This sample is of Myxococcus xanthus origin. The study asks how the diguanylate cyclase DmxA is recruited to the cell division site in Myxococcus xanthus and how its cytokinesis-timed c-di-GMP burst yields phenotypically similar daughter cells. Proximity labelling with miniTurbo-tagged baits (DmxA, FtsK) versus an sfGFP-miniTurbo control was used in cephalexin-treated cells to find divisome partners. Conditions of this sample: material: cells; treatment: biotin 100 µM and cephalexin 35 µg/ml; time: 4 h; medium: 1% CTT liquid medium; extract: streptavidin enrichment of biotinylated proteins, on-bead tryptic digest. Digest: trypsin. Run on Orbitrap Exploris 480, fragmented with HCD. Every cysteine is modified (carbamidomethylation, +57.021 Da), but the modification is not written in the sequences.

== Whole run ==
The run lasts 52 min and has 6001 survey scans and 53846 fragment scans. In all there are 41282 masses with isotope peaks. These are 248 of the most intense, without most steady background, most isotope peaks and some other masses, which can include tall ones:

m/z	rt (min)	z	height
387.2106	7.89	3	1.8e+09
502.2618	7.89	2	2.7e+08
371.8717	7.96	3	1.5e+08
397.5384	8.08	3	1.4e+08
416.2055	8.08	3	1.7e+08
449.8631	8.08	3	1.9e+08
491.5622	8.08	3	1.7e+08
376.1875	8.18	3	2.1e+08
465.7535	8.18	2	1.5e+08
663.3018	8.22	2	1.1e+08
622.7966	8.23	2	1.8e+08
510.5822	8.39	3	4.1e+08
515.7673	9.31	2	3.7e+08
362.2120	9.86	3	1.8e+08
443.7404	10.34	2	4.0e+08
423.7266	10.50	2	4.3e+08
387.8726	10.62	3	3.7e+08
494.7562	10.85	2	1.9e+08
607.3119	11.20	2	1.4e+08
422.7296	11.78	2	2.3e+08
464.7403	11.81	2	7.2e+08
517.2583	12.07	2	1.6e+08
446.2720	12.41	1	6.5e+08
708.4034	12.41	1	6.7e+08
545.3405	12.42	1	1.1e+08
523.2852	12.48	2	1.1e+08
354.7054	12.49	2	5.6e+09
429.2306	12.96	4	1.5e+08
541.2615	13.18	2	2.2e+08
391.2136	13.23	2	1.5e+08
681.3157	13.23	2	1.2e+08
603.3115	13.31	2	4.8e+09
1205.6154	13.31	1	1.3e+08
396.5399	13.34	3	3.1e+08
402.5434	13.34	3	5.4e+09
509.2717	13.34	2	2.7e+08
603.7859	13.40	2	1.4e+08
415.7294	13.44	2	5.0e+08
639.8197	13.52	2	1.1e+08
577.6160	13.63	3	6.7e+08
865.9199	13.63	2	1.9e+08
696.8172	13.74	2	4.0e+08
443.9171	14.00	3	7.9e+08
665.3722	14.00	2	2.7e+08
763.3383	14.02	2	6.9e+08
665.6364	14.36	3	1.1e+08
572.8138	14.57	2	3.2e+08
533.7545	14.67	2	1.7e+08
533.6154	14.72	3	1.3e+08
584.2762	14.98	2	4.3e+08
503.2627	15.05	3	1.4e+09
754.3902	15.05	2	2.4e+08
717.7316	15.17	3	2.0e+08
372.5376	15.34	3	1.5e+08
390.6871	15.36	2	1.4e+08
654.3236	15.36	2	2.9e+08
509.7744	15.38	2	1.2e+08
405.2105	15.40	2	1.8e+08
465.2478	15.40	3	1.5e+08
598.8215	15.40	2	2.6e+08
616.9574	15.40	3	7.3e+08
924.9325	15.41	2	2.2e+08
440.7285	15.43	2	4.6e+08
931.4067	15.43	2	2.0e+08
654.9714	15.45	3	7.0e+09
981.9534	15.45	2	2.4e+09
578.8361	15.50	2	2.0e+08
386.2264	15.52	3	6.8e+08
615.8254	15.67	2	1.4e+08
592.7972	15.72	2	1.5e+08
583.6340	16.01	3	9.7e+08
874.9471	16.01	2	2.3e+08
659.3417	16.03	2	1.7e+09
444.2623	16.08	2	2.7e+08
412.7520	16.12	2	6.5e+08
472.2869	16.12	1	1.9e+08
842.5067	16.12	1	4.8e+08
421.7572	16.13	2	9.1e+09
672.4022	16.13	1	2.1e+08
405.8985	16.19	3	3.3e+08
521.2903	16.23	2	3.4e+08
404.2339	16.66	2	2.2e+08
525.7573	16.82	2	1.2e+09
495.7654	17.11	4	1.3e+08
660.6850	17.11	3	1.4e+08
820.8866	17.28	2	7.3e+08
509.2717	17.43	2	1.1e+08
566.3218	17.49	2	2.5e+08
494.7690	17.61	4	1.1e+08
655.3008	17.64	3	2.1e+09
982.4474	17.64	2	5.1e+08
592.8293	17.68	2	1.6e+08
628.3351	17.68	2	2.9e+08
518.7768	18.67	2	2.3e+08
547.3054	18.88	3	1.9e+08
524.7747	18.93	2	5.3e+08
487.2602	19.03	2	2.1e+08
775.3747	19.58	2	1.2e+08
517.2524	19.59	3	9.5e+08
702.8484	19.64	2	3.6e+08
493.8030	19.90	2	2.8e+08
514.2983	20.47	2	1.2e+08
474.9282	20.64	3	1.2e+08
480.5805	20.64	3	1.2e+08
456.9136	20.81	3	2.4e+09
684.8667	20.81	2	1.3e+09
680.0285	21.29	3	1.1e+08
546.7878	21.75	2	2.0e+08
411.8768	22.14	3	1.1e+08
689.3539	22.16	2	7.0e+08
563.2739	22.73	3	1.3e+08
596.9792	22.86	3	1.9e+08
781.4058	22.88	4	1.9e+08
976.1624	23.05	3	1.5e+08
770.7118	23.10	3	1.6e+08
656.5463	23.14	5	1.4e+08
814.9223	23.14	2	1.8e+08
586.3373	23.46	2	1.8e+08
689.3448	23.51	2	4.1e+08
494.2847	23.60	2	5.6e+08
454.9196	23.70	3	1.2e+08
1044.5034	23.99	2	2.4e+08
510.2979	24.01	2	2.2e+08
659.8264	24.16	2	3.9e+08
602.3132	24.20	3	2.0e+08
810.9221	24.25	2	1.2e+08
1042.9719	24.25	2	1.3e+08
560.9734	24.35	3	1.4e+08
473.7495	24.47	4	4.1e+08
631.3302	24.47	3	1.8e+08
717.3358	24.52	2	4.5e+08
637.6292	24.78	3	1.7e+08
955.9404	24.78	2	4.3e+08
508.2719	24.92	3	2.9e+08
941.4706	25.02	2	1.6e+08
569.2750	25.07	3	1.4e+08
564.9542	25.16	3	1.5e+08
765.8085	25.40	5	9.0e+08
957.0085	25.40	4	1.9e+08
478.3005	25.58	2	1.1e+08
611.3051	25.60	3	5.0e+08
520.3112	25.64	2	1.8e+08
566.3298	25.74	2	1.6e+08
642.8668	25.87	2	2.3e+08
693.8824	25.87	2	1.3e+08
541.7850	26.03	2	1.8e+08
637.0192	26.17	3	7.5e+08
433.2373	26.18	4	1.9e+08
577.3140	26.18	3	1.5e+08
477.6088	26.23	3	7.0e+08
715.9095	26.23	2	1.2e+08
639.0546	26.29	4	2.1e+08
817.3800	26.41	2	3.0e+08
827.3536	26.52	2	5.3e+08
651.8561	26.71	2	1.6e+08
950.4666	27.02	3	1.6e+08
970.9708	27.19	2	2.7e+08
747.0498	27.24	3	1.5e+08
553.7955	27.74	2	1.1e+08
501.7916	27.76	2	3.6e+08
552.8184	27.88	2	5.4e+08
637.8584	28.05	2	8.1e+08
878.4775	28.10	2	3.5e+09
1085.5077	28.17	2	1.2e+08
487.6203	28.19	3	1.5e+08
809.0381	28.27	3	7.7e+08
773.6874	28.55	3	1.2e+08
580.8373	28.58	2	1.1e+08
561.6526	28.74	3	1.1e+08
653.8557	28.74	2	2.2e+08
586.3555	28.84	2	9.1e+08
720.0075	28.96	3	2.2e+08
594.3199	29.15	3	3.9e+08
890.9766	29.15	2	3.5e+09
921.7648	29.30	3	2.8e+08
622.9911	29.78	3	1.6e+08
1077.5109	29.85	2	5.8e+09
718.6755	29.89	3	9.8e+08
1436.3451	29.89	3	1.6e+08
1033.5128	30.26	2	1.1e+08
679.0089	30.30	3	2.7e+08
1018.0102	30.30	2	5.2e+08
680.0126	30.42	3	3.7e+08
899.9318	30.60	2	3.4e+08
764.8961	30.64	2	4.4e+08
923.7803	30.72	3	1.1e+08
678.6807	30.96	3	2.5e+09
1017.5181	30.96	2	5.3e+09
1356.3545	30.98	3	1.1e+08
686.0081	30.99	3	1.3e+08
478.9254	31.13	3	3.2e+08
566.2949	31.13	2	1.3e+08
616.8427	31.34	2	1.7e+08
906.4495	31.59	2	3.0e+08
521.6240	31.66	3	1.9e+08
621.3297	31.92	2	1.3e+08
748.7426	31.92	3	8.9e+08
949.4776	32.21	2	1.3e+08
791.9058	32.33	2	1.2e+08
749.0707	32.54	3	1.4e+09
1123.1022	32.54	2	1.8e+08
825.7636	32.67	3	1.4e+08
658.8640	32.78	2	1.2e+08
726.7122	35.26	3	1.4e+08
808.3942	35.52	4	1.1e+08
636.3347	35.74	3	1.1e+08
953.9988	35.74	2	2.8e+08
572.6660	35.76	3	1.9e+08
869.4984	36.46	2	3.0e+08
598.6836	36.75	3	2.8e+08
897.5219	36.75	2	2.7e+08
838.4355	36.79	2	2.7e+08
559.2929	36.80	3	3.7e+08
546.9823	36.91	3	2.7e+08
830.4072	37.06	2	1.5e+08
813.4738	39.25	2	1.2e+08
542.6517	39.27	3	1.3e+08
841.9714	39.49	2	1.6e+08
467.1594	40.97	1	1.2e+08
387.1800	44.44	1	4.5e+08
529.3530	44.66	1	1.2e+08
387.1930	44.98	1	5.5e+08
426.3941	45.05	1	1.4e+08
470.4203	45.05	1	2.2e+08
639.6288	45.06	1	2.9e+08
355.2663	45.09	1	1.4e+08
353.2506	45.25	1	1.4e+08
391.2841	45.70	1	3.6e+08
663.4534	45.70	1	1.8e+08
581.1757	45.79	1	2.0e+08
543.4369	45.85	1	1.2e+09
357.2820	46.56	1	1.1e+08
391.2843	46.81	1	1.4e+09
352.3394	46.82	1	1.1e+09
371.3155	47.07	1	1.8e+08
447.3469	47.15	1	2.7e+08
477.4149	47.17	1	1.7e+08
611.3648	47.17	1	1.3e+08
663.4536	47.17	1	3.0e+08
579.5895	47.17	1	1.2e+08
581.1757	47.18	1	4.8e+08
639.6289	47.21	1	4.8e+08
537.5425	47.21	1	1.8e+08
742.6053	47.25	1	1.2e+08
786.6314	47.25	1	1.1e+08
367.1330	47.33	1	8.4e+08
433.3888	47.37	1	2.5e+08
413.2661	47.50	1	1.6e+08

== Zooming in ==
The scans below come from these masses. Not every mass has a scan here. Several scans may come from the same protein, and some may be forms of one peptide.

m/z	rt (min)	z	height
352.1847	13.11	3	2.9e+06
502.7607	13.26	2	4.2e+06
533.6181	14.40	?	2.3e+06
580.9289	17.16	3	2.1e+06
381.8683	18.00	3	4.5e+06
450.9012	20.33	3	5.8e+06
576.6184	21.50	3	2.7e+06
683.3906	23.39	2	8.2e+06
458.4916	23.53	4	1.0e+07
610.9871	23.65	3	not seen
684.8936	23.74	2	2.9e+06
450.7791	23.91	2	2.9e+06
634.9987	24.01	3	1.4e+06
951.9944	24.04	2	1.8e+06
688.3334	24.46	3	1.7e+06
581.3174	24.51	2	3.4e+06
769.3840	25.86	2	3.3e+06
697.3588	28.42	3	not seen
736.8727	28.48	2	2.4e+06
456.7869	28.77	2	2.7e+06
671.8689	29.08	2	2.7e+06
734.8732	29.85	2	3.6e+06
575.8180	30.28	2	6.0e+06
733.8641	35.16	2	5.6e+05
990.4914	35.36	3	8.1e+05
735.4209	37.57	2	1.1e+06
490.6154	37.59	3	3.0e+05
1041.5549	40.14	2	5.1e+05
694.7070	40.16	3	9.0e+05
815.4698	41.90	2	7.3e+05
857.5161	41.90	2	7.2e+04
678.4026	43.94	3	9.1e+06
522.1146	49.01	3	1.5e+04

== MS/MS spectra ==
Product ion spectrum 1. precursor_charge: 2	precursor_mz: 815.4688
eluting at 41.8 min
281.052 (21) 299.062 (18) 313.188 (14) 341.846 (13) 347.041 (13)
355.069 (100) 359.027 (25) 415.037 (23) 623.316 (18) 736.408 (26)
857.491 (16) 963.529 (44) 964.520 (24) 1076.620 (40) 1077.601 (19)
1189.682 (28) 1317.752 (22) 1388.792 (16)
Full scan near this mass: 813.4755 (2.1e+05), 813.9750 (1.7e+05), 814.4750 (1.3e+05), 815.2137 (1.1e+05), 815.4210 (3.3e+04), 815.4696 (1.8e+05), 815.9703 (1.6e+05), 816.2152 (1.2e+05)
Possible peptides:
1) AAVAGALLNLLQNAYK (0.90)
Assigned peaks: 313.188 [b4], 623.316 [y5], 736.408 [y6], 963.529 [y8], 1076.620 [y9], 1189.682 [y10], 1317.752 [y12], 1388.792 [y13]

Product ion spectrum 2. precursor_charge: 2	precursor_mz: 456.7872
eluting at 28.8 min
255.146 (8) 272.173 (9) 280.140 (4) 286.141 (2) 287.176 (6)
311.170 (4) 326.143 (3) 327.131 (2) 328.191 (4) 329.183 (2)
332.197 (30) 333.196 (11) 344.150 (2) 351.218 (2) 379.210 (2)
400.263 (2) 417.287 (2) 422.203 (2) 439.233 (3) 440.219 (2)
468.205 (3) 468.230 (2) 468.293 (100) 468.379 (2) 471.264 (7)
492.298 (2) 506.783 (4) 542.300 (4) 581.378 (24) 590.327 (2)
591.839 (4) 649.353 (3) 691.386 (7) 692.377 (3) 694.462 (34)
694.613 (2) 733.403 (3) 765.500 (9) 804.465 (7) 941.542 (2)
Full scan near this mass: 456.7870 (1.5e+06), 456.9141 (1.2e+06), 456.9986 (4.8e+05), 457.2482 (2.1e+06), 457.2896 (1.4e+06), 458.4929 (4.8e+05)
Possible peptides:
1) FALLPVPR (0.99)
Assigned peaks: 255.146 [y2-NH3], 272.173 [y2], 332.197 [b3], 468.293 [y4], 581.378 [y5], 694.462 [y6], 765.500 [y7]

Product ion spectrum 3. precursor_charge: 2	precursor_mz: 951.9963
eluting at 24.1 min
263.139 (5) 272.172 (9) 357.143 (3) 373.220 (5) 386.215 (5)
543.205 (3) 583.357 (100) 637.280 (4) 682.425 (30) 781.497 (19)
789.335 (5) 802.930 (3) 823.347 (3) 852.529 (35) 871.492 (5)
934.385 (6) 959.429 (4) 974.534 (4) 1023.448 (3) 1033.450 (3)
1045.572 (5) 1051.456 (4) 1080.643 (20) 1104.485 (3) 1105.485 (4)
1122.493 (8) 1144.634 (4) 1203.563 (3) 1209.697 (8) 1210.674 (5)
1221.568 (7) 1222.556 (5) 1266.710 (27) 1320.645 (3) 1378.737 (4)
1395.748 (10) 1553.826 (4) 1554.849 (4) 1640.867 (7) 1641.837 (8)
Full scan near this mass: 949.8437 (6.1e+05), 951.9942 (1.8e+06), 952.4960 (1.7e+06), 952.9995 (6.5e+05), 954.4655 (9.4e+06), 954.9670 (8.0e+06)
Possible peptides:
1) VYSGTEGEEVAVVPLTPR (0.99)
Assigned peaks: 263.139 [b2], 272.172 [y2], 373.220 [y3], 583.357 [y5], 637.280 [b6], 682.425 [y6], 781.497 [y7], 823.347 [b8], 852.529 [y8], 934.385 [b9-H2O], 1033.450 [b10-H2O], 1051.456 [b10], 1080.643 [y10], 1104.485 [b11-H2O], 1105.485 [b11-H2O+i], 1122.493 [b11], 1203.563 [b12-H2O], 1209.697 [y11], 1221.568 [b12], 1266.710 [y12], 1320.645 [b13], 1378.737 [y13-NH3], 1395.748 [y13], 1553.826 [y15], 1640.867 [y16]

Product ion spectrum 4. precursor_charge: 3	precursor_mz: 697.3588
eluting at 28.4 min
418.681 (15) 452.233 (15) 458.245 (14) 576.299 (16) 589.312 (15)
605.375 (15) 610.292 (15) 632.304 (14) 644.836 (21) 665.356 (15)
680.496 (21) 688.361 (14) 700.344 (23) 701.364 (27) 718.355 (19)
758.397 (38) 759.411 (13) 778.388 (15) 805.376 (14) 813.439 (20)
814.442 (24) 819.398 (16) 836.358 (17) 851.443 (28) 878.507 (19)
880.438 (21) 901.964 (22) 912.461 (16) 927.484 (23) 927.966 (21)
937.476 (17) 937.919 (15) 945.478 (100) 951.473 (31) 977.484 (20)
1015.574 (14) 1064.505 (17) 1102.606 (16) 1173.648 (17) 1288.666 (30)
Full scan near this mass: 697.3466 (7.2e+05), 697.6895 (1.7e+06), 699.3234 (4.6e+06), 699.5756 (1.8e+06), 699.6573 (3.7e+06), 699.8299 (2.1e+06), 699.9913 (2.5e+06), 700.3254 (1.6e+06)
Possible peptides:
1) TVSTWNIDASHSSVLFVAR (0.99)
Assigned peaks: 605.375 [y5], 644.836 [y12²⁺], 758.397 [y14²⁺], 851.443 [y15²⁺], 878.507 [y8], 901.964 [y16²⁺], 945.478 [y17²⁺], 1015.574 [y9], 1102.606 [y10], 1173.648 [y11], 1288.666 [y12]

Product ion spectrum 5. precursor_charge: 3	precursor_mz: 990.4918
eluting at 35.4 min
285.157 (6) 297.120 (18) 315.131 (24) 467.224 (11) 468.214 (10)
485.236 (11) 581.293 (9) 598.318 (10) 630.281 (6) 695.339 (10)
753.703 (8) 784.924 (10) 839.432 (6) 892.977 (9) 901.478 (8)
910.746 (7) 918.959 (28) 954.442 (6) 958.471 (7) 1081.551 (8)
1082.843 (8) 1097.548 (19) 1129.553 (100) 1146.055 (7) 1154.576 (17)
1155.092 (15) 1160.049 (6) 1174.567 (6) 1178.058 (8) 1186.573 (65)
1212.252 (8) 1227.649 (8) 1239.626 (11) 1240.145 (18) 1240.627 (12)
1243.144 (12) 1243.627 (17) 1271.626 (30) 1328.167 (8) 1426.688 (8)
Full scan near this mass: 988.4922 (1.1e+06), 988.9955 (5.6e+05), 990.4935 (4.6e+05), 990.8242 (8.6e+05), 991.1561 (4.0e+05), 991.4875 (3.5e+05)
Possible peptides:
1) EANLGINPM[Oxidation]NDGEMIRLPFPPLTEER (0.50)
2) EANLGINPMNDGEM[Oxidation]IRLPFPPLTEER (0.10)
3) another sequence or form (0.40)
The site of the modification is ambiguous.
Assigned peaks (first sequence): 285.157 [int. NLG], 297.120 [b3-H2O], 315.131 [b3], 467.224 [b5-H2O], 468.214 [b5-NH3], 485.236 [b5], 581.293 [b6-NH3], 598.318 [b6], 695.339 [b7-NH3], 892.977 [y15²⁺], 1097.548 [y19-CH4SO²⁺], 1129.553 [y19²⁺], 1154.576 [y20-CH4SO²⁺], 1178.058 [y20-NH3²⁺], 1186.573 [y20²⁺], 1239.626 [y22-CH4SO²⁺], 1271.626 [y22²⁺], 1328.167 [y23²⁺]

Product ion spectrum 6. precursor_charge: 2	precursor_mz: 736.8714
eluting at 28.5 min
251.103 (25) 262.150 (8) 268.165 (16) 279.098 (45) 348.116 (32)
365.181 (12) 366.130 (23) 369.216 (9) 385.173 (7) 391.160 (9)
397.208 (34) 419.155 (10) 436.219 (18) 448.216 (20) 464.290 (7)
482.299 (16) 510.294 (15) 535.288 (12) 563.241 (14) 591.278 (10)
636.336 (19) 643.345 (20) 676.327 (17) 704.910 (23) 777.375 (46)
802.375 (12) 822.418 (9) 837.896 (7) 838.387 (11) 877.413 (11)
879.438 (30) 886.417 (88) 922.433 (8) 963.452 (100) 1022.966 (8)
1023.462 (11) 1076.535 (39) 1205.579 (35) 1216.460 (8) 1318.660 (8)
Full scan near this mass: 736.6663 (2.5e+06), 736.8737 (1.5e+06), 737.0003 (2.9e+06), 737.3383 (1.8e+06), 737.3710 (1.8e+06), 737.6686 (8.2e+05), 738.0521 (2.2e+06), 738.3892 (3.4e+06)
Possible peptides:
1) GPIEIWTIDGESR (0.99)
Assigned peaks: 262.150 [y2], 268.165 [b3], 369.216 [a4], 397.208 [b4], 448.216 [y4], 482.299 [a5], 510.294 [b5], 563.241 [y5], 676.327 [y6], 777.375 [y7], 963.452 [y8], 1076.535 [y9], 1205.579 [y10], 1318.660 [y11]

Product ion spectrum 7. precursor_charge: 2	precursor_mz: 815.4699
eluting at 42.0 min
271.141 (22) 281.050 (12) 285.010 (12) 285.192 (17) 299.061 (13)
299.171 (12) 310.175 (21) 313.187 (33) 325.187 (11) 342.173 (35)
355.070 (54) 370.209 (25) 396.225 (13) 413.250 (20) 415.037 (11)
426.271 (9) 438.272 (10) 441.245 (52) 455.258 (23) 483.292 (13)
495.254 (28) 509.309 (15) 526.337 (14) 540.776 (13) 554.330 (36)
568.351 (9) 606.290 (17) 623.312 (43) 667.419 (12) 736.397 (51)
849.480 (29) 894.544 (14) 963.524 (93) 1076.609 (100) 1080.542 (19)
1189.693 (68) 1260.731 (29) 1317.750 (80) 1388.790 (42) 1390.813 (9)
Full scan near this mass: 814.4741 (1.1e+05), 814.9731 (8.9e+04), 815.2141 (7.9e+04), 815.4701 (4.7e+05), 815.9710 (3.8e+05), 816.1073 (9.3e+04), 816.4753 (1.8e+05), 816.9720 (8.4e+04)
Same precursor as scan 1 and at about the same time. The peaks in common include that scan's b4, y5, y6, y8, y9, y10, y12 and y13.
Possible peptides:
1) AAVAGALLNLLQNAYK (0.99)
Assigned peaks: 285.192 [a4], 299.171 [int. AVAG], 310.175 [y2], 313.187 [b4], 370.209 [b5], 413.250 [a6], 441.245 [b6], 495.254 [y4], 526.337 [a7], 554.330 [b7], 606.290 [y5-NH3], 623.312 [y5], 667.419 [b8], 736.397 [y6], 849.480 [y7], 894.544 [b10], 963.524 [y8], 1076.609 [y9], 1189.693 [y10], 1260.731 [y11], 1317.750 [y12], 1388.790 [y13]

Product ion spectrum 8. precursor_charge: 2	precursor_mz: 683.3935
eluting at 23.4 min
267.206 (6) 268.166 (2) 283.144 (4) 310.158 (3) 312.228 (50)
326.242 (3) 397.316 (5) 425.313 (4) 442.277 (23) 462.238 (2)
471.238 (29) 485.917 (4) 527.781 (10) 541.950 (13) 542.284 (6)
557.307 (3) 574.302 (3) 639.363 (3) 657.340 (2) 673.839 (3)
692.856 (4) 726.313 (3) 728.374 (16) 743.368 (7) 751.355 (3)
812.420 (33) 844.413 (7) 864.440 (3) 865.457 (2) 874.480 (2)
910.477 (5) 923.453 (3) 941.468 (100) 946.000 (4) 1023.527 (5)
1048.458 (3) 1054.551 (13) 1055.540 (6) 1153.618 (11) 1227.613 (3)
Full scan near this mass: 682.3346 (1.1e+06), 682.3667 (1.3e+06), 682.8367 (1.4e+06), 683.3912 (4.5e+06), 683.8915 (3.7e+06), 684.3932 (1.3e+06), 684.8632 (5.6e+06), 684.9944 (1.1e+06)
Possible peptides:
1) LVVLPTGEDPVAR (0.99)
Assigned peaks: 268.166 [int. PVA], 312.228 [b3], 397.316 [a4], 425.313 [b4], 442.277 [y4], 471.238 [y9²⁺], 527.781 [y10²⁺], 557.307 [y5], 743.368 [y7], 844.413 [y8], 923.453 [y9-H2O], 941.468 [y9], 1054.551 [y10], 1153.618 [y11]

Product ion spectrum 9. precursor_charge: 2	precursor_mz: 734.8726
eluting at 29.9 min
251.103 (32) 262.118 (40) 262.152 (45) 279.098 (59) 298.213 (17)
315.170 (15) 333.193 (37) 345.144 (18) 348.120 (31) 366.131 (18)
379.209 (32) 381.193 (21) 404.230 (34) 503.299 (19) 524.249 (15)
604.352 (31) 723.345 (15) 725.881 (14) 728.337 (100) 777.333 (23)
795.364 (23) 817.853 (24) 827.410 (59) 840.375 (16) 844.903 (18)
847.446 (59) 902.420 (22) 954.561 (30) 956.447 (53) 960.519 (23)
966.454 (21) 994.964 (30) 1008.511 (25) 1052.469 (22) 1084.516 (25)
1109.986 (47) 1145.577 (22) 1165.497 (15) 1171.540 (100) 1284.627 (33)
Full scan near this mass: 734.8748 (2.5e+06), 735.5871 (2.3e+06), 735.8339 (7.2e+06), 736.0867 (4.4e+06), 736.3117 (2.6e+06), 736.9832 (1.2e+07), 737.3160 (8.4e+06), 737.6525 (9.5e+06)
Possible peptides:
1) ALLSQEVGFFDSR (0.99)
Assigned peaks: 262.152 [y2], 298.213 [b3], 345.144 [int. SQE], 524.249 [y4], 725.881 [p-H2O²⁺], 728.337 [y6], 827.410 [y7], 956.447 [y8], 1084.516 [y9], 1171.540 [y10], 1284.627 [y11]
Apparently also in the isolation window: GFGFIAQDDGGADVFCHHTAIQTDGFR, 4+, precursor 735.58. Ions: 262.118 [b3], 379.209 [y3], 723.345 [y6], 1008.511 [y9], 1145.577 [y10]

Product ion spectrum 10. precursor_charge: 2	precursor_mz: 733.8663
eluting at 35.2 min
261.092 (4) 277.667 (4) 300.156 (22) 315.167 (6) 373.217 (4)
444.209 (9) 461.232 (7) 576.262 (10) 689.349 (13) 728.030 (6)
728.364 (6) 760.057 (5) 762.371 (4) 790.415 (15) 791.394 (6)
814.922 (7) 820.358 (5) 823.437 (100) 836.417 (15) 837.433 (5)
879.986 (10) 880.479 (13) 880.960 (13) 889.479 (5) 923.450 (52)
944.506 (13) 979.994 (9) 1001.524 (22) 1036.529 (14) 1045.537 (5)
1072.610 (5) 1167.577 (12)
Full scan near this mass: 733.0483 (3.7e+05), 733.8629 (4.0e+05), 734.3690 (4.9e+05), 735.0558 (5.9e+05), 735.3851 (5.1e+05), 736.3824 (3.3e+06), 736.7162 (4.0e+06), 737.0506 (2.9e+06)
Possible peptides: no confident match

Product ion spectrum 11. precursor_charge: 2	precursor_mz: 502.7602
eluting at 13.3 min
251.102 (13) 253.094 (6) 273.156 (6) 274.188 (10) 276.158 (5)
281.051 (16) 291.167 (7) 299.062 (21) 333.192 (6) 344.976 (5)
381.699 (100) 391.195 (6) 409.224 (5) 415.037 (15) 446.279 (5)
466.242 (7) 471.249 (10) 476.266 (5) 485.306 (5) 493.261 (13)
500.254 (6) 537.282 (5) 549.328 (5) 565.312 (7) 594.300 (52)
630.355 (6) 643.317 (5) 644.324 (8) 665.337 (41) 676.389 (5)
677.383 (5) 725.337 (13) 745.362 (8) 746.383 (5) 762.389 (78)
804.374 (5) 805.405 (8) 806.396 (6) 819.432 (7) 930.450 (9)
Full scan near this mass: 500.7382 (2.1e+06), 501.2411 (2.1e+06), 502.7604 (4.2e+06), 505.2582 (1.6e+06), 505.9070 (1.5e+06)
Possible peptides:
1) IEPAGGASFR (0.99)
Assigned peaks: 381.699 [y8²⁺], 409.224 [y3], 537.282 [y5], 594.300 [y6], 665.337 [y7], 745.362 [y8-NH3], 762.389 [y8]

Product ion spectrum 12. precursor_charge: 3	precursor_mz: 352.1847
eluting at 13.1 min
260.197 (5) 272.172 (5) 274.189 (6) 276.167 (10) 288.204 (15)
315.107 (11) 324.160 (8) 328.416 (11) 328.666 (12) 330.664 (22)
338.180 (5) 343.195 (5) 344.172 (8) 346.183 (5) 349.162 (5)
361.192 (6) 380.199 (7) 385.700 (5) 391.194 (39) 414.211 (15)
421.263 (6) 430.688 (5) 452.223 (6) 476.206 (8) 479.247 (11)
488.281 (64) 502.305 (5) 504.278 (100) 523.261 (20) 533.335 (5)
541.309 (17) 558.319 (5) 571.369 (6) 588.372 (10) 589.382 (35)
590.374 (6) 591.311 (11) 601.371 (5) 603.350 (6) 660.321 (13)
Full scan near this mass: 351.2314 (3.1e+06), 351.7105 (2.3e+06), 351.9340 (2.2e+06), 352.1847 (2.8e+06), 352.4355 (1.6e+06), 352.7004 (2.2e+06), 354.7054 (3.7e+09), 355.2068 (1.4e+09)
Possible peptides:
1) QVGPDHFVR (0.90)
Assigned peaks: 274.189 [y2], 328.666 [y5-NH3²⁺], 346.183 [p-H2O³⁺], 385.700 [y6²⁺], 391.194 [b7²⁺], 414.211 [y7²⁺], 421.263 [y3], 558.319 [y4]

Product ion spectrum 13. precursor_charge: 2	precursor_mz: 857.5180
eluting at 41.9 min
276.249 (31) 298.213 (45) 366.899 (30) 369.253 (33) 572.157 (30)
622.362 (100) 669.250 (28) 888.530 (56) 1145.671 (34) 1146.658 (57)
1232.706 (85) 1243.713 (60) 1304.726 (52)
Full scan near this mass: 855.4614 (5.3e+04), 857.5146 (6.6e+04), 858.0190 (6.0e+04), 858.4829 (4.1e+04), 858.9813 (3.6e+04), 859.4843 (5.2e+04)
Possible peptides:
1) LALLASGSIPLLFSGVR (0.90)
Assigned peaks: 298.213 [b3], 888.530 [y8], 1145.671 [y11], 1232.706 [y12]

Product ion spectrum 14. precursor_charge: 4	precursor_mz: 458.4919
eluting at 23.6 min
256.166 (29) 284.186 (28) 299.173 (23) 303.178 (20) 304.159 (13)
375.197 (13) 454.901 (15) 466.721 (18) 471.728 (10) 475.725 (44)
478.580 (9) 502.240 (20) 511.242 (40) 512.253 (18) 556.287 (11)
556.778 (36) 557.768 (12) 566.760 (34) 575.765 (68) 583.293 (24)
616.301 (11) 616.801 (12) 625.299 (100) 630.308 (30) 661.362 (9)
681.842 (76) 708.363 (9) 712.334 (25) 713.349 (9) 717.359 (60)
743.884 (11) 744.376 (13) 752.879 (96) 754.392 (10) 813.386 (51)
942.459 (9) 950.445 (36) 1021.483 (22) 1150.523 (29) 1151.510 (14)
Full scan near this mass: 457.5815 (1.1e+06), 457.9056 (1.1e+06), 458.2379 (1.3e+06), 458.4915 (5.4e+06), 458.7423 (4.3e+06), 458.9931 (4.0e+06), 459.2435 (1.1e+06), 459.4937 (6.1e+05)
Possible peptides:
1) AVGVAALVEAHTEAHAER (0.99)
Assigned peaks: 256.166 [int. VGV], 299.173 [int. GVAA], 304.159 [y2], 375.197 [y3], 454.901 [y12³⁺], 466.721 [y8-H2O²⁺], 475.725 [y8²⁺], 478.580 [y13³⁺], 502.240 [y9-H2O²⁺], 511.242 [y9²⁺], 512.253 [y4], 566.760 [y10-H2O²⁺], 575.765 [y10²⁺], 583.293 [y5], 616.301 [y11-H2O²⁺], 616.801 [y11-H2O²⁺+i], 625.299 [y11²⁺], 681.842 [y12²⁺], 708.363 [y13-H2O²⁺], 712.334 [y6], 717.359 [y13²⁺], 744.376 [y14-NH3²⁺], 752.879 [y14²⁺], 813.386 [y7], 950.445 [y8], 1021.483 [y9], 1150.523 [y10]

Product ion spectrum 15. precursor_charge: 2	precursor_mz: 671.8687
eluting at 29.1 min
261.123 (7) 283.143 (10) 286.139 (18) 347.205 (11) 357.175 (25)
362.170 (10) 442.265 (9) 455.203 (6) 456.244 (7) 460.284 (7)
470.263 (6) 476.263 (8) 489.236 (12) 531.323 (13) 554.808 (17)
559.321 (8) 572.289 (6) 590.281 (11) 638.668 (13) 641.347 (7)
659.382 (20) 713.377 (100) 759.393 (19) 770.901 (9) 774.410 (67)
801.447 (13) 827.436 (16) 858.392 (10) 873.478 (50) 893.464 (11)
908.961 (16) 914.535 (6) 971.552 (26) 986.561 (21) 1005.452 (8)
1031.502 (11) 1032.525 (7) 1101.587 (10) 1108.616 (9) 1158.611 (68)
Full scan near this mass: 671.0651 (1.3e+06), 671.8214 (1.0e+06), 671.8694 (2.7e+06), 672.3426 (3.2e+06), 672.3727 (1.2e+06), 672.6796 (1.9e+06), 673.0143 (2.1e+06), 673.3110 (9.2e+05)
Possible peptides:
1) AIGDLVDQALTAR (0.99)
Assigned peaks: 286.139 [int. IGD], 347.205 [y3], 357.175 [b4], 442.265 [a5], 456.244 [int. LVDQ], 460.284 [y4], 470.263 [b5], 531.323 [y5], 659.382 [y6], 774.410 [y7], 873.478 [y8], 986.561 [y9], 1101.587 [y10], 1158.611 [y11]
Apparently also in the isolation window: TPYLDPGYHGLELVAVDR, 3+, precursor 672.34. Ions: 362.170 [b3], 559.321 [y5], 590.281 [b5], 801.447 [y7], 914.535 [y8], 971.552 [y9], 1108.616 [y10]

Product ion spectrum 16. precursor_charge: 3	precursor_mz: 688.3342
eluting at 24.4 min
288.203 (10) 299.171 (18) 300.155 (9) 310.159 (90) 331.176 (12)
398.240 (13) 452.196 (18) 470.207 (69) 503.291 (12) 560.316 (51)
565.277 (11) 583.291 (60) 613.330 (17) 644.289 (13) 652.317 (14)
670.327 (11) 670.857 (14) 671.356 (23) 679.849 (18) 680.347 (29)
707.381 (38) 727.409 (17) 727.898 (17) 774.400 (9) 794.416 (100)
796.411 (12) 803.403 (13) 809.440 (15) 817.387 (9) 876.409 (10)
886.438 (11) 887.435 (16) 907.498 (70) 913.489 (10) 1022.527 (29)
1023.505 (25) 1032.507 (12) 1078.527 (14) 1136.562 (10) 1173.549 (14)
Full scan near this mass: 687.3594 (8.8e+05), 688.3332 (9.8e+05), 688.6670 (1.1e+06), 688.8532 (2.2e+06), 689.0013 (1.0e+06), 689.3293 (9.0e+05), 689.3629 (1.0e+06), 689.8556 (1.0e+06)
Possible peptides:
1) INVSYSLNGPEDIHDSFR (0.60)
2) another sequence or form (0.40)
Assigned peaks: 644.289 [y5-NH3], 774.400 [y6]

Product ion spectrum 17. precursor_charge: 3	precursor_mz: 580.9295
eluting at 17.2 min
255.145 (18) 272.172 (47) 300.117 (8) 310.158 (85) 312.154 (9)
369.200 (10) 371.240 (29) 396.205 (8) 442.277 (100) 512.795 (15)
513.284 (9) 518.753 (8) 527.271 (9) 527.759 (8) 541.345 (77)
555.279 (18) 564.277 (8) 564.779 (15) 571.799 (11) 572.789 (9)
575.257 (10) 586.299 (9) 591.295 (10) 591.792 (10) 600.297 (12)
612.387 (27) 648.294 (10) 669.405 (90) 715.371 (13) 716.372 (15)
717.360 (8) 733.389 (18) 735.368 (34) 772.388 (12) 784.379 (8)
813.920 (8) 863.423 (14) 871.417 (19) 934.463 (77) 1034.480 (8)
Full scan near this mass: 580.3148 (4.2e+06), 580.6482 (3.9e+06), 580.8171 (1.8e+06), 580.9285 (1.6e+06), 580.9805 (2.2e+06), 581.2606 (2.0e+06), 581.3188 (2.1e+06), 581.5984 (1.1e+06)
Possible peptides:
1) STEQFNYSTQWHGR (0.90)
Assigned peaks: 300.117 [b3-H2O], 369.200 [y3], 555.279 [y4], 575.257 [p-NH3³⁺], 648.294 [y10²⁺], 784.379 [y6], 871.417 [y7], 1034.480 [y8]

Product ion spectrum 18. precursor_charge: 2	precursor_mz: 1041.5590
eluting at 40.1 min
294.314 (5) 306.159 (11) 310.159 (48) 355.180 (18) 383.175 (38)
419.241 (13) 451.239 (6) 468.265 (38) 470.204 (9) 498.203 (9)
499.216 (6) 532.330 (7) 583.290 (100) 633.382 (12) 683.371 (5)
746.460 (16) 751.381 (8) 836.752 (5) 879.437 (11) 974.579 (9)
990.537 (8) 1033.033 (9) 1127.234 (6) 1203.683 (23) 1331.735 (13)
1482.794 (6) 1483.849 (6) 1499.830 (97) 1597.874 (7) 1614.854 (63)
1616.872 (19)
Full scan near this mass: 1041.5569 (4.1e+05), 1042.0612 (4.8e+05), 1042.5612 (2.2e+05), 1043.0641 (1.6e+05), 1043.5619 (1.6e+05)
Possible peptides:
1) LK[Biotin]DPAQTQEVLTLLMR (0.90)
Assigned peaks: 306.159 [y2], 419.241 [y3], 451.239 [b2-NH3], 468.265 [b2], 470.204 [int. K[Biotin]D], 532.330 [y4], 583.290 [b3], 633.382 [y5], 746.460 [y6], 751.381 [b5], 879.437 [b6], 974.579 [y8], 1033.033 [p-NH3²⁺], 1203.683 [y10], 1331.735 [y11], 1482.794 [y13-NH3], 1499.830 [y13], 1614.854 [y14]

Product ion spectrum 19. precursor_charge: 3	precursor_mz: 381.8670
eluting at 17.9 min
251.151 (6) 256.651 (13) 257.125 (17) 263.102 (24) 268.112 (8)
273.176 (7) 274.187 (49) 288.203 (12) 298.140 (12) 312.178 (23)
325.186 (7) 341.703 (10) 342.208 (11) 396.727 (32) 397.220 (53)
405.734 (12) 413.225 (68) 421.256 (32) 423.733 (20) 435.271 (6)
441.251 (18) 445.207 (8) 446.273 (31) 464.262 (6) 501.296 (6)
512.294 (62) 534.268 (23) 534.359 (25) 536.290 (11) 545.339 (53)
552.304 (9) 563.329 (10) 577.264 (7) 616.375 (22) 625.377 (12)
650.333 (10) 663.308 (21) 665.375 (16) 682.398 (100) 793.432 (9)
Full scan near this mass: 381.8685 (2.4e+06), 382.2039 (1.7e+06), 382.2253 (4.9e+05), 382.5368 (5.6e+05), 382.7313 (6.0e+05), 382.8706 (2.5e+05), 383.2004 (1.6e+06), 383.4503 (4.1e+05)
Possible peptides:
1) DFAQGLVTHR (0.99)
Assigned peaks: 256.651 [y4²⁺], 257.125 [int. AQG], 263.102 [b2], 312.178 [y2], 341.703 [y6²⁺], 396.727 [y7-H2O²⁺], 397.220 [y7-NH3²⁺], 405.734 [y7²⁺], 413.225 [y3], 441.251 [y8²⁺], 512.294 [y4], 625.377 [y5], 665.375 [y6-NH3], 682.398 [y6], 793.432 [y7-NH3]

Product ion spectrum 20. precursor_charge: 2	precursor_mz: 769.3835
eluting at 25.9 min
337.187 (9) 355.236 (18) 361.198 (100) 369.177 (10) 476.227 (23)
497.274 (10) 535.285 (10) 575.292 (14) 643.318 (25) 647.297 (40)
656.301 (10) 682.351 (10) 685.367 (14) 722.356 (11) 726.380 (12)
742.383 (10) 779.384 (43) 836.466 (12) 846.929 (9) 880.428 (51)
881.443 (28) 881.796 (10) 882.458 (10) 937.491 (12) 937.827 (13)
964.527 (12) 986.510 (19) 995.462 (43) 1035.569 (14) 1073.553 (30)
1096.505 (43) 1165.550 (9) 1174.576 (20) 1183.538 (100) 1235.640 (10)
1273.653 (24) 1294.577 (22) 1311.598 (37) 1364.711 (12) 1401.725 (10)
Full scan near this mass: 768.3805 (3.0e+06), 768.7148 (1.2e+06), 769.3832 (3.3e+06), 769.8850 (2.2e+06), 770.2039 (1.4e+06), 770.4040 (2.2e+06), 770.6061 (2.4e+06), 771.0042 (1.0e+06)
Possible peptides:
1) ILQSTDTGFVDWR (0.99)
Assigned peaks: 355.236 [b3], 361.198 [y2], 476.227 [y3], 575.292 [y4], 647.297 [y11-H2O²⁺], 656.301 [y11²⁺], 722.356 [y5], 779.384 [y6], 880.428 [y7], 995.462 [y8], 1096.505 [y9], 1183.538 [y10], 1294.577 [y11-NH3], 1311.598 [y11]

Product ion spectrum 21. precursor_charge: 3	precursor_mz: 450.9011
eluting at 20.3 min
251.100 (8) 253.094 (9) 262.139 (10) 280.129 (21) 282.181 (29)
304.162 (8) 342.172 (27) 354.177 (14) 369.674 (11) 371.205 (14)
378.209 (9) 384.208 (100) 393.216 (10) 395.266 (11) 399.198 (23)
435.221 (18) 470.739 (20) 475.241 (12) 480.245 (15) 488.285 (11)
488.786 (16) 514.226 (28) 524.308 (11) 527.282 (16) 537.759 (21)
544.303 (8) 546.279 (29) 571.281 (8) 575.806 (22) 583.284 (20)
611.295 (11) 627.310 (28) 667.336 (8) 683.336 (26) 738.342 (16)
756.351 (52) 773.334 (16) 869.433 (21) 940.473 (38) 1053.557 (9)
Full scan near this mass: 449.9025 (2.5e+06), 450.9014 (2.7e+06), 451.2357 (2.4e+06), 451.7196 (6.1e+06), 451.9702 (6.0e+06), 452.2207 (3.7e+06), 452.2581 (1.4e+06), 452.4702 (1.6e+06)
Possible peptides: no reliable match

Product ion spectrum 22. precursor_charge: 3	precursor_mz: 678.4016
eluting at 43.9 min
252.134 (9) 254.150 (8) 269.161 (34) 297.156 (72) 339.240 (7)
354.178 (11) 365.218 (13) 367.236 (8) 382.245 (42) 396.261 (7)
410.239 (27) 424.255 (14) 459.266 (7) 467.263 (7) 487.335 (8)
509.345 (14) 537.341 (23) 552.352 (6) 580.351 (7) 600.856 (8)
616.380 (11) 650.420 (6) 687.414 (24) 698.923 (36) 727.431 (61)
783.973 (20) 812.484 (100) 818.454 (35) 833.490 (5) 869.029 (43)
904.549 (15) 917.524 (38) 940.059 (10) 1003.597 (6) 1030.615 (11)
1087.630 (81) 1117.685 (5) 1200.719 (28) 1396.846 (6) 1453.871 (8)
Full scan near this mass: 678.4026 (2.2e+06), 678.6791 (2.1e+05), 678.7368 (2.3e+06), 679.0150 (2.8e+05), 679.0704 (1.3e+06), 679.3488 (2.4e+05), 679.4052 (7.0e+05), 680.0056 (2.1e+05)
Possible peptides:
1) RVHARGVAVGVLLSLVACR (0.60)
2) another sequence or form (0.40)
Assigned peaks: 424.255 [b8²⁺], 812.484 [y16-NH3²⁺], 818.454 [y7], 1003.597 [b10], 1030.615 [y9], 1087.630 [y10]

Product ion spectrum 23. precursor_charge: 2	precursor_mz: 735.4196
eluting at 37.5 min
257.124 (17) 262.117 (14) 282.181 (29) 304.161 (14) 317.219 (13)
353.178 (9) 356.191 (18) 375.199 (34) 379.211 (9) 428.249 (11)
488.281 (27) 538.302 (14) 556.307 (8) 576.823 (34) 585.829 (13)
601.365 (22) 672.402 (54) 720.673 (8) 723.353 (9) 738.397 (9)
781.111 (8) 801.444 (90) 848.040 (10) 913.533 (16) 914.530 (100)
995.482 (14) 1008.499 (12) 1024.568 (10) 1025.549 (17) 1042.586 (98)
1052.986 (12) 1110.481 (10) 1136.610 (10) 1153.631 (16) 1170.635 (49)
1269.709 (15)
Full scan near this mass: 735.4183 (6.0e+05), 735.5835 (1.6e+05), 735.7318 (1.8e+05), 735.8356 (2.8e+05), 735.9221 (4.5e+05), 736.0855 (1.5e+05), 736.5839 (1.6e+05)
Possible peptides:
1) LSVQQLEALLAER (0.99)
Assigned peaks: 257.124 [int. QQ], 282.181 [b3-H2O], 304.161 [y2], 356.191 [int. VQQ], 375.199 [y3], 428.249 [b4], 488.281 [y4], 538.302 [b5-H2O], 556.307 [b5], 576.823 [y10-H2O²⁺], 585.829 [y10²⁺], 601.365 [y5], 672.402 [y6], 801.444 [y7], 914.530 [y8], 1024.568 [y9-H2O], 1042.586 [y9], 1170.635 [y10], 1269.709 [y11]

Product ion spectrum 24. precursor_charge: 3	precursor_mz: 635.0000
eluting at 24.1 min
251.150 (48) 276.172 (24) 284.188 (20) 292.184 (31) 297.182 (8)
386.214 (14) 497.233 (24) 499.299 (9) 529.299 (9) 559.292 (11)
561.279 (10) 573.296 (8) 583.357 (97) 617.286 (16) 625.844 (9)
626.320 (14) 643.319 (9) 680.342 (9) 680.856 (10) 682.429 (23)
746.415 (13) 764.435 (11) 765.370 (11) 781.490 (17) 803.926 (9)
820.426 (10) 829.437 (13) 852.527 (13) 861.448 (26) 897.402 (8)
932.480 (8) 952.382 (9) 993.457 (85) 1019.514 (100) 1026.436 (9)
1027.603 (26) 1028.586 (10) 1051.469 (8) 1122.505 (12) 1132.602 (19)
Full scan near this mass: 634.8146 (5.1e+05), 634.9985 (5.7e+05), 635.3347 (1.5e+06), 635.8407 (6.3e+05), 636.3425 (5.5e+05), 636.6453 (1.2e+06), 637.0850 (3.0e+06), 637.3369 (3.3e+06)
Same neutral mass as scan 3, at another charge and at about the same time. Shared peaks include scan 3's b10, b11, y5, y6, y7 and y8.
Possible peptides:
1) VYSGTEGEEVAVVPLTPR (0.90)
Assigned peaks: 292.184 [y5²⁺], 583.357 [y5], 682.429 [y6], 781.490 [y7], 852.527 [y8], 952.382 [b9], 1051.469 [b10], 1122.505 [b11]

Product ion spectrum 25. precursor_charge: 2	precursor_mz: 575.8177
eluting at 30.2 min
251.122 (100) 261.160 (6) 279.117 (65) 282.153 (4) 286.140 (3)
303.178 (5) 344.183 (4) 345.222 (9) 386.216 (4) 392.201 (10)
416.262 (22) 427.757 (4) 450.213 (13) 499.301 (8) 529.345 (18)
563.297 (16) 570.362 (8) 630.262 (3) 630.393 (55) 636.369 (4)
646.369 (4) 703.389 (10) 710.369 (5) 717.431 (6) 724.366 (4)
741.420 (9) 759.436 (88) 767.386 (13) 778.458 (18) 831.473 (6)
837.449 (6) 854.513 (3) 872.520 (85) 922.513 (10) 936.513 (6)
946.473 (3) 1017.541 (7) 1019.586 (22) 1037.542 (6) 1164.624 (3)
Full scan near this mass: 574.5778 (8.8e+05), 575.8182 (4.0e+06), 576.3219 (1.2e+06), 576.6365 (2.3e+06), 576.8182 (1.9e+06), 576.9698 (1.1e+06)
Possible peptides:
1) MFIETLALGR (0.99)
Assigned peaks: 251.122 [a2], 261.160 [int. FI], 279.117 [b2], 344.183 [int. IET], 345.222 [y3], 392.201 [b3], 416.262 [y4], 427.757 [y8-H2O²⁺], 529.345 [y5], 630.393 [y6], 741.420 [y7-H2O], 759.436 [y7], 854.513 [y8-H2O], 872.520 [y8], 1019.586 [y9]
Apparently also in the isolation window: KLGTGLFGGEGFIM[Oxidation]QR, 3+, precursor 576.30. Ions: 303.178 [y2], 450.213 [y3], 563.297 [y4], 570.362 [b6], 710.369 [y5], 717.431 [b7], 767.386 [y6], 831.473 [b9], 1017.541 [b11]

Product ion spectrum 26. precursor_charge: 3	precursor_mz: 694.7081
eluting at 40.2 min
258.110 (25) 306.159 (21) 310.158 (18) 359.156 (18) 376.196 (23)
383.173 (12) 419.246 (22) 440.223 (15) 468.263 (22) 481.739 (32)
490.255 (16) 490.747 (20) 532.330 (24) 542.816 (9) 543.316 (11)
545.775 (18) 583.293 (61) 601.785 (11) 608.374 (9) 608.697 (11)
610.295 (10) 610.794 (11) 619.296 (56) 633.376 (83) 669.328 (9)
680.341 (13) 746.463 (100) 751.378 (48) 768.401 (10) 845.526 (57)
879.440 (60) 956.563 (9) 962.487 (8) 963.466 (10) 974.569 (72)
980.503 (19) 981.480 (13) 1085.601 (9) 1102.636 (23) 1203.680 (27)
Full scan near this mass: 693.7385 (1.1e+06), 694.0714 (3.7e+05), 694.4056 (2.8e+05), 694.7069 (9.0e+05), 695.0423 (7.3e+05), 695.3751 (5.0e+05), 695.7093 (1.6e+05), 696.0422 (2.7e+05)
Same neutral mass as scan 18, at another charge and at about the same time. Shared peaks include scan 18's b6, y2, y3, y4, y5, y6, y8 and y10.
Possible peptides:
1) LK[Biotin]DPAQTQEVLTLLMR (0.85)
2) another sequence or form (0.15)
Assigned peaks: 258.110 [int. QE], 306.159 [y2], 359.156 [int. TQE], 376.196 [b5²⁺], 419.246 [y3], 440.223 [b6²⁺], 468.263 [b2], 481.739 [b7-H2O²⁺], 490.747 [b7²⁺], 532.330 [y4], 542.816 [y9-H2O²⁺], 543.316 [y9-H2O²⁺+i], 545.775 [b8-H2O²⁺], 583.293 [b3], 610.295 [b9-H2O²⁺], 610.794 [b9-NH3²⁺], 619.296 [b9²⁺], 633.376 [y5], 680.341 [b4], 746.463 [y6], 751.378 [b5], 845.526 [y7], 879.440 [b6], 956.563 [y8-H2O], 962.487 [b7-H2O], 963.466 [b7-NH3], 974.569 [y8], 980.503 [b7], 1085.601 [y9-NH3], 1102.636 [y9], 1203.680 [y10]

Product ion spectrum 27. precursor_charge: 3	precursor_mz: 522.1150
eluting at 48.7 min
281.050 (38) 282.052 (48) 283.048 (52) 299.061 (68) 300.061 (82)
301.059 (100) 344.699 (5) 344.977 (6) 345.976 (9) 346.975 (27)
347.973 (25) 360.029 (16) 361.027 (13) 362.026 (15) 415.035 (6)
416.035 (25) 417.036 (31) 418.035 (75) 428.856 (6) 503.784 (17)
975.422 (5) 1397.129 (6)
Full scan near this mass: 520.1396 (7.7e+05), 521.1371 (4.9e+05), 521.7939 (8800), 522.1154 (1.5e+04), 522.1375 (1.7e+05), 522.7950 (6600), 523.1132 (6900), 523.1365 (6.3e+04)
Possible peptides: not identified

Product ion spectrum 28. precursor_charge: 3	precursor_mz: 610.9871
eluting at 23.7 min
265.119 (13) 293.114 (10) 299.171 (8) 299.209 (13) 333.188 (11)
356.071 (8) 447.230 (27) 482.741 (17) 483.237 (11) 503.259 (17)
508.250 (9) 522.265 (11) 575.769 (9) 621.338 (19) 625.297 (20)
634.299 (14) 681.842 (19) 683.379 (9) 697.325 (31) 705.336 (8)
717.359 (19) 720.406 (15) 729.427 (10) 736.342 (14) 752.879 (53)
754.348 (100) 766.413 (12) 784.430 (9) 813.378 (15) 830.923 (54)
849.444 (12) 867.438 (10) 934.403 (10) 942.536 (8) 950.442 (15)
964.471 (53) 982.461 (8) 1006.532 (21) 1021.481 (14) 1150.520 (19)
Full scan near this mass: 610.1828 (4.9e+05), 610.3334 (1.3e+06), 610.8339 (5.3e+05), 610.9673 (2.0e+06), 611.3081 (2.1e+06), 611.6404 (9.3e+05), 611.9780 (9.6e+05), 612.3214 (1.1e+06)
Same neutral mass as scan 14, in a different charge state and at about the same time. The peaks in common include scan 14's y8, y9, y10, y10²⁺, y11²⁺, y12²⁺, y13²⁺ and y14²⁺.
Possible peptides:
1) AVGVAALVEAHTEAHAER (0.99)
Assigned peaks: 299.171 [int. GVAA], 575.769 [y10²⁺], 625.297 [y11²⁺], 681.842 [y12²⁺], 717.359 [y13²⁺], 752.879 [y14²⁺], 813.378 [y7], 830.923 [y16²⁺], 950.442 [y8], 1021.481 [y9], 1150.520 [y10]

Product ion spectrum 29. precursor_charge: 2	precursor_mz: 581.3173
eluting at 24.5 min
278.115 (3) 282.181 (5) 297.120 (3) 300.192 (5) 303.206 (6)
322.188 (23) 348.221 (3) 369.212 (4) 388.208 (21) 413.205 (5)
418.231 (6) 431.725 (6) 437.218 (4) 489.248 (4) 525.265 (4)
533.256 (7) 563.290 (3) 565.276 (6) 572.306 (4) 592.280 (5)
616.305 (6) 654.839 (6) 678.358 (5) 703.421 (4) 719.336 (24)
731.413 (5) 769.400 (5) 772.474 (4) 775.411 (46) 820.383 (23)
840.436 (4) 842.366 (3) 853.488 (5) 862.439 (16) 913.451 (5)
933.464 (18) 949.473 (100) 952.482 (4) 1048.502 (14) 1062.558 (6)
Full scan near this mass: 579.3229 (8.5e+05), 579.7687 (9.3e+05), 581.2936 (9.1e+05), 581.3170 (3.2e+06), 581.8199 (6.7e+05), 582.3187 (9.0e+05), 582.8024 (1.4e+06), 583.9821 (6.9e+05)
Possible peptides:
1) VLSSPLQDFR (0.99)
Assigned peaks: 282.181 [b3-H2O], 300.192 [b3], 322.188 [y2], 369.212 [b4-H2O], 388.208 [y6²⁺], 431.725 [y7²⁺], 437.218 [y3], 565.276 [y4], 678.358 [y5], 775.411 [y6], 862.439 [y7], 949.473 [y8], 1062.558 [y9]

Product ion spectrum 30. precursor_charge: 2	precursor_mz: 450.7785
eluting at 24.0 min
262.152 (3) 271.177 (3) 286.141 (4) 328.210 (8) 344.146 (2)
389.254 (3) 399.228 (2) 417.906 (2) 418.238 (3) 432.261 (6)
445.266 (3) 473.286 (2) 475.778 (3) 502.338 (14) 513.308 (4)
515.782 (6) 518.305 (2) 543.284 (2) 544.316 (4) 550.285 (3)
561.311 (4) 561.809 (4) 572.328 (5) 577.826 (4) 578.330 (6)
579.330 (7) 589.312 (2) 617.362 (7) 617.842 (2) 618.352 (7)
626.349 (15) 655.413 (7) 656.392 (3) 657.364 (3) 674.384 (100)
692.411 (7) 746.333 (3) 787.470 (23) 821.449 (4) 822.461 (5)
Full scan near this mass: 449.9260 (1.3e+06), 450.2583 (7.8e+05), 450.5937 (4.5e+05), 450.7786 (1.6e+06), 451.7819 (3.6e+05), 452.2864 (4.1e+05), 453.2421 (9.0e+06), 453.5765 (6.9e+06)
Possible peptides:
1) LLGDLTIR (0.99)
Assigned peaks: 271.177 [y2-NH3], 286.141 [int. LGD], 389.254 [y3], 399.228 [b4], 502.338 [y4], 617.362 [y5], 657.364 [y6-NH3], 674.384 [y6], 787.470 [y7]

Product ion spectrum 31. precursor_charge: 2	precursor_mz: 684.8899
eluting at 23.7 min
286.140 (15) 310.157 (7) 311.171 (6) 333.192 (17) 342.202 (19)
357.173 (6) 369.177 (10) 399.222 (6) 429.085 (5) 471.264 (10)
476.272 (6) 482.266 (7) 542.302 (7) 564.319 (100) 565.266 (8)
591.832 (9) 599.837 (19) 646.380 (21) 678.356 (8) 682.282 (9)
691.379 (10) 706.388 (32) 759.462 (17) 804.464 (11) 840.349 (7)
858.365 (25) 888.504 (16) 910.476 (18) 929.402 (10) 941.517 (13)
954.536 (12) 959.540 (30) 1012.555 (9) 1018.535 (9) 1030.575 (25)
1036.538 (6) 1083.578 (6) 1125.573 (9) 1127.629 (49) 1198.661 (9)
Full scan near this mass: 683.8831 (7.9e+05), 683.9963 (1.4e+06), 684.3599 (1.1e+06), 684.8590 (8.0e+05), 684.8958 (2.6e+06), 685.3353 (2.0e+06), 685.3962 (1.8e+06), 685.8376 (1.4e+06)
Possible peptides:
1) VAAPAAELGLTEVK (0.99)
Assigned peaks: 311.171 [int. AAPA], 369.177 [int. PAAE], 471.264 [y9-H2O²⁺], 476.272 [y4], 564.319 [y11²⁺], 599.837 [y12²⁺], 646.380 [y6], 759.462 [y7], 888.504 [y8], 959.540 [y9], 1030.575 [y10], 1127.629 [y11], 1198.661 [y12]
Apparently also in the isolation window: ADVAAHITGTVWK, 2+, precursor 684.86. Ions: 286.140 [b3], 333.192 [y2], 678.356 [b7], 691.379 [y6], 804.464 [y7], 941.517 [y8], 1012.555 [y9], 1036.538 [b11]

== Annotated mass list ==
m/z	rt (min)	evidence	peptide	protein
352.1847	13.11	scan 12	QVGPDHFVR	Radical SAM protein (A0A7Y4IL08)
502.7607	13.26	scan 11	IEPAGGASFR	YceI family protein (A0A7Y4MPN7)
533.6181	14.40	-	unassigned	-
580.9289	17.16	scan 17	STEQFNYSTQWHGR	Uncharacterized protein (A0A7Y4IH46)
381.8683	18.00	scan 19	DFAQGLVTHR	trpC
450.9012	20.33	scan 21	unassigned	-
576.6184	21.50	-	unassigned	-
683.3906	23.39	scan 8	LVVLPTGEDPVAR	histidine kinase (Q1DCL6)
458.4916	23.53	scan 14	AVGVAALVEAHTEAHAER	trpC
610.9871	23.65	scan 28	AVGVAALVEAHTEAHAER	trpC
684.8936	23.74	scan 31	VAAPAAELGLTEVK	Enoyl-CoA hydratase (A0A7Y4HFJ1)
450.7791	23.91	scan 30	LLGDLTIR	YceI family protein (A0A7Y4MPN7)
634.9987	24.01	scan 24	VYSGTEGEEVAVVPLTPR	Uncharacterized protein (A0A7Y4IH46)
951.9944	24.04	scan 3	VYSGTEGEEVAVVPLTPR	Uncharacterized protein (A0A7Y4IH46)
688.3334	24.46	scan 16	INVSYSLNGPEDIHDSFR (uncertain)	Radical SAM protein (A0A7Y4IL08), if the peptide is right
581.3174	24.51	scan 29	VLSSPLQDFR	histidine kinase (Q1DCL6)
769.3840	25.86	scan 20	ILQSTDTGFVDWR	Radical SAM protein (A0A7Y4IL08)
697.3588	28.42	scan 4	TVSTWNIDASHSSVLFVAR	YceI family protein (A0A7Y4MPN7)
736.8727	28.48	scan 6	GPIEIWTIDGESR	Enoyl-CoA hydratase (A0A7Y4HFJ1)
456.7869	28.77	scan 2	FALLPVPR	histidine kinase (Q1DCL6)
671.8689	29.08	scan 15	AIGDLVDQALTAR	Efflux ABC transporter, permease/ATP-binding protein (Q1DDB6)
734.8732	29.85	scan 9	ALLSQEVGFFDSR	Efflux ABC transporter, permease/ATP-binding protein (Q1DDB6)
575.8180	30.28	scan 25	MFIETLALGR	histidine kinase (Q1DCL6)
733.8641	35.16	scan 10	unassigned	-
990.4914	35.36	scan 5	EANLGINPM[Oxidation]NDGEMIRLPFPPLTEER (only a guess)	frr, if the peptide is right
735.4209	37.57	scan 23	LSVQQLEALLAER	histidine kinase (Q1DCL6)
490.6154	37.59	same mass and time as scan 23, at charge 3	LSVQQLEALLAER	histidine kinase (Q1DCL6)
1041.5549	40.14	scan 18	LK[Biotin]DPAQTQEVLTLLMR	histidine kinase (Q1DCL6)
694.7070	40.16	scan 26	LK[Biotin]DPAQTQEVLTLLMR	histidine kinase (Q1DCL6)
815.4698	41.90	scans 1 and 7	AAVAGALLNLLQNAYK	histidine kinase (Q1DCL6)
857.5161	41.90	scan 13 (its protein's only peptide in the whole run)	LALLASGSIPLLFSGVR	Alpha/beta hydrolase (A0AAE6G0Z2) (rests on one peptide)
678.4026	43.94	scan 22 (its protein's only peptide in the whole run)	RVHARGVAVGVLLSLVACR (uncertain)	Peptidase S1 (A0AAE6G6I0), if the peptide is right (rests on one peptide)
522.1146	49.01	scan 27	unassigned	-

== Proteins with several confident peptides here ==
- Scans 1, 2, 7, 8, 18, 23, 25, 26 and 29: 7 peptides of histidine kinase (MXAN_1350, Q1DCL6). These scans cover residues 156-168, 181-188, 220-242, 303-328 and 398-413 of its 509 residues.
- Scans 3, 17 and 24: 2 peptides of Uncharacterized protein (HNV28_11870, A0A7Y4IH46). These scans cover residues 76-93 and 125-138 of its 316 residues.
- Scans 4, 11 and 30: 3 peptides of YceI family protein (HNV28_06990, A0A7Y4MPN7). These scans cover residues 2-20 and 91-108 of its 178 residues.
- Scans 6 and 31: 2 peptides of Enoyl-CoA hydratase (HNV28_13080, A0A7Y4HFJ1). These scans cover residues 10-22 and 121-134 of its 258 residues.
- Scans 9 and 15: 2 peptides of Efflux ABC transporter, permease/ATP-binding protein (MXAN_1097, Q1DDB6). These scans cover residues 52-64 and 112-124 of its 588 residues.
- Scans 12 and 20: 2 peptides of Radical SAM protein (HNV28_23360, A0A7Y4IL08). These scans cover residues 21-29 and 334-346 of its 501 residues. Scan 16 may belong here too.
- Scans 14, 19 and 28: 2 peptides of Indole-3-glycerol phosphate synthase (trpC, Q1CZH5). These scans cover residues 34-43 and 155-172 of its 262 residues.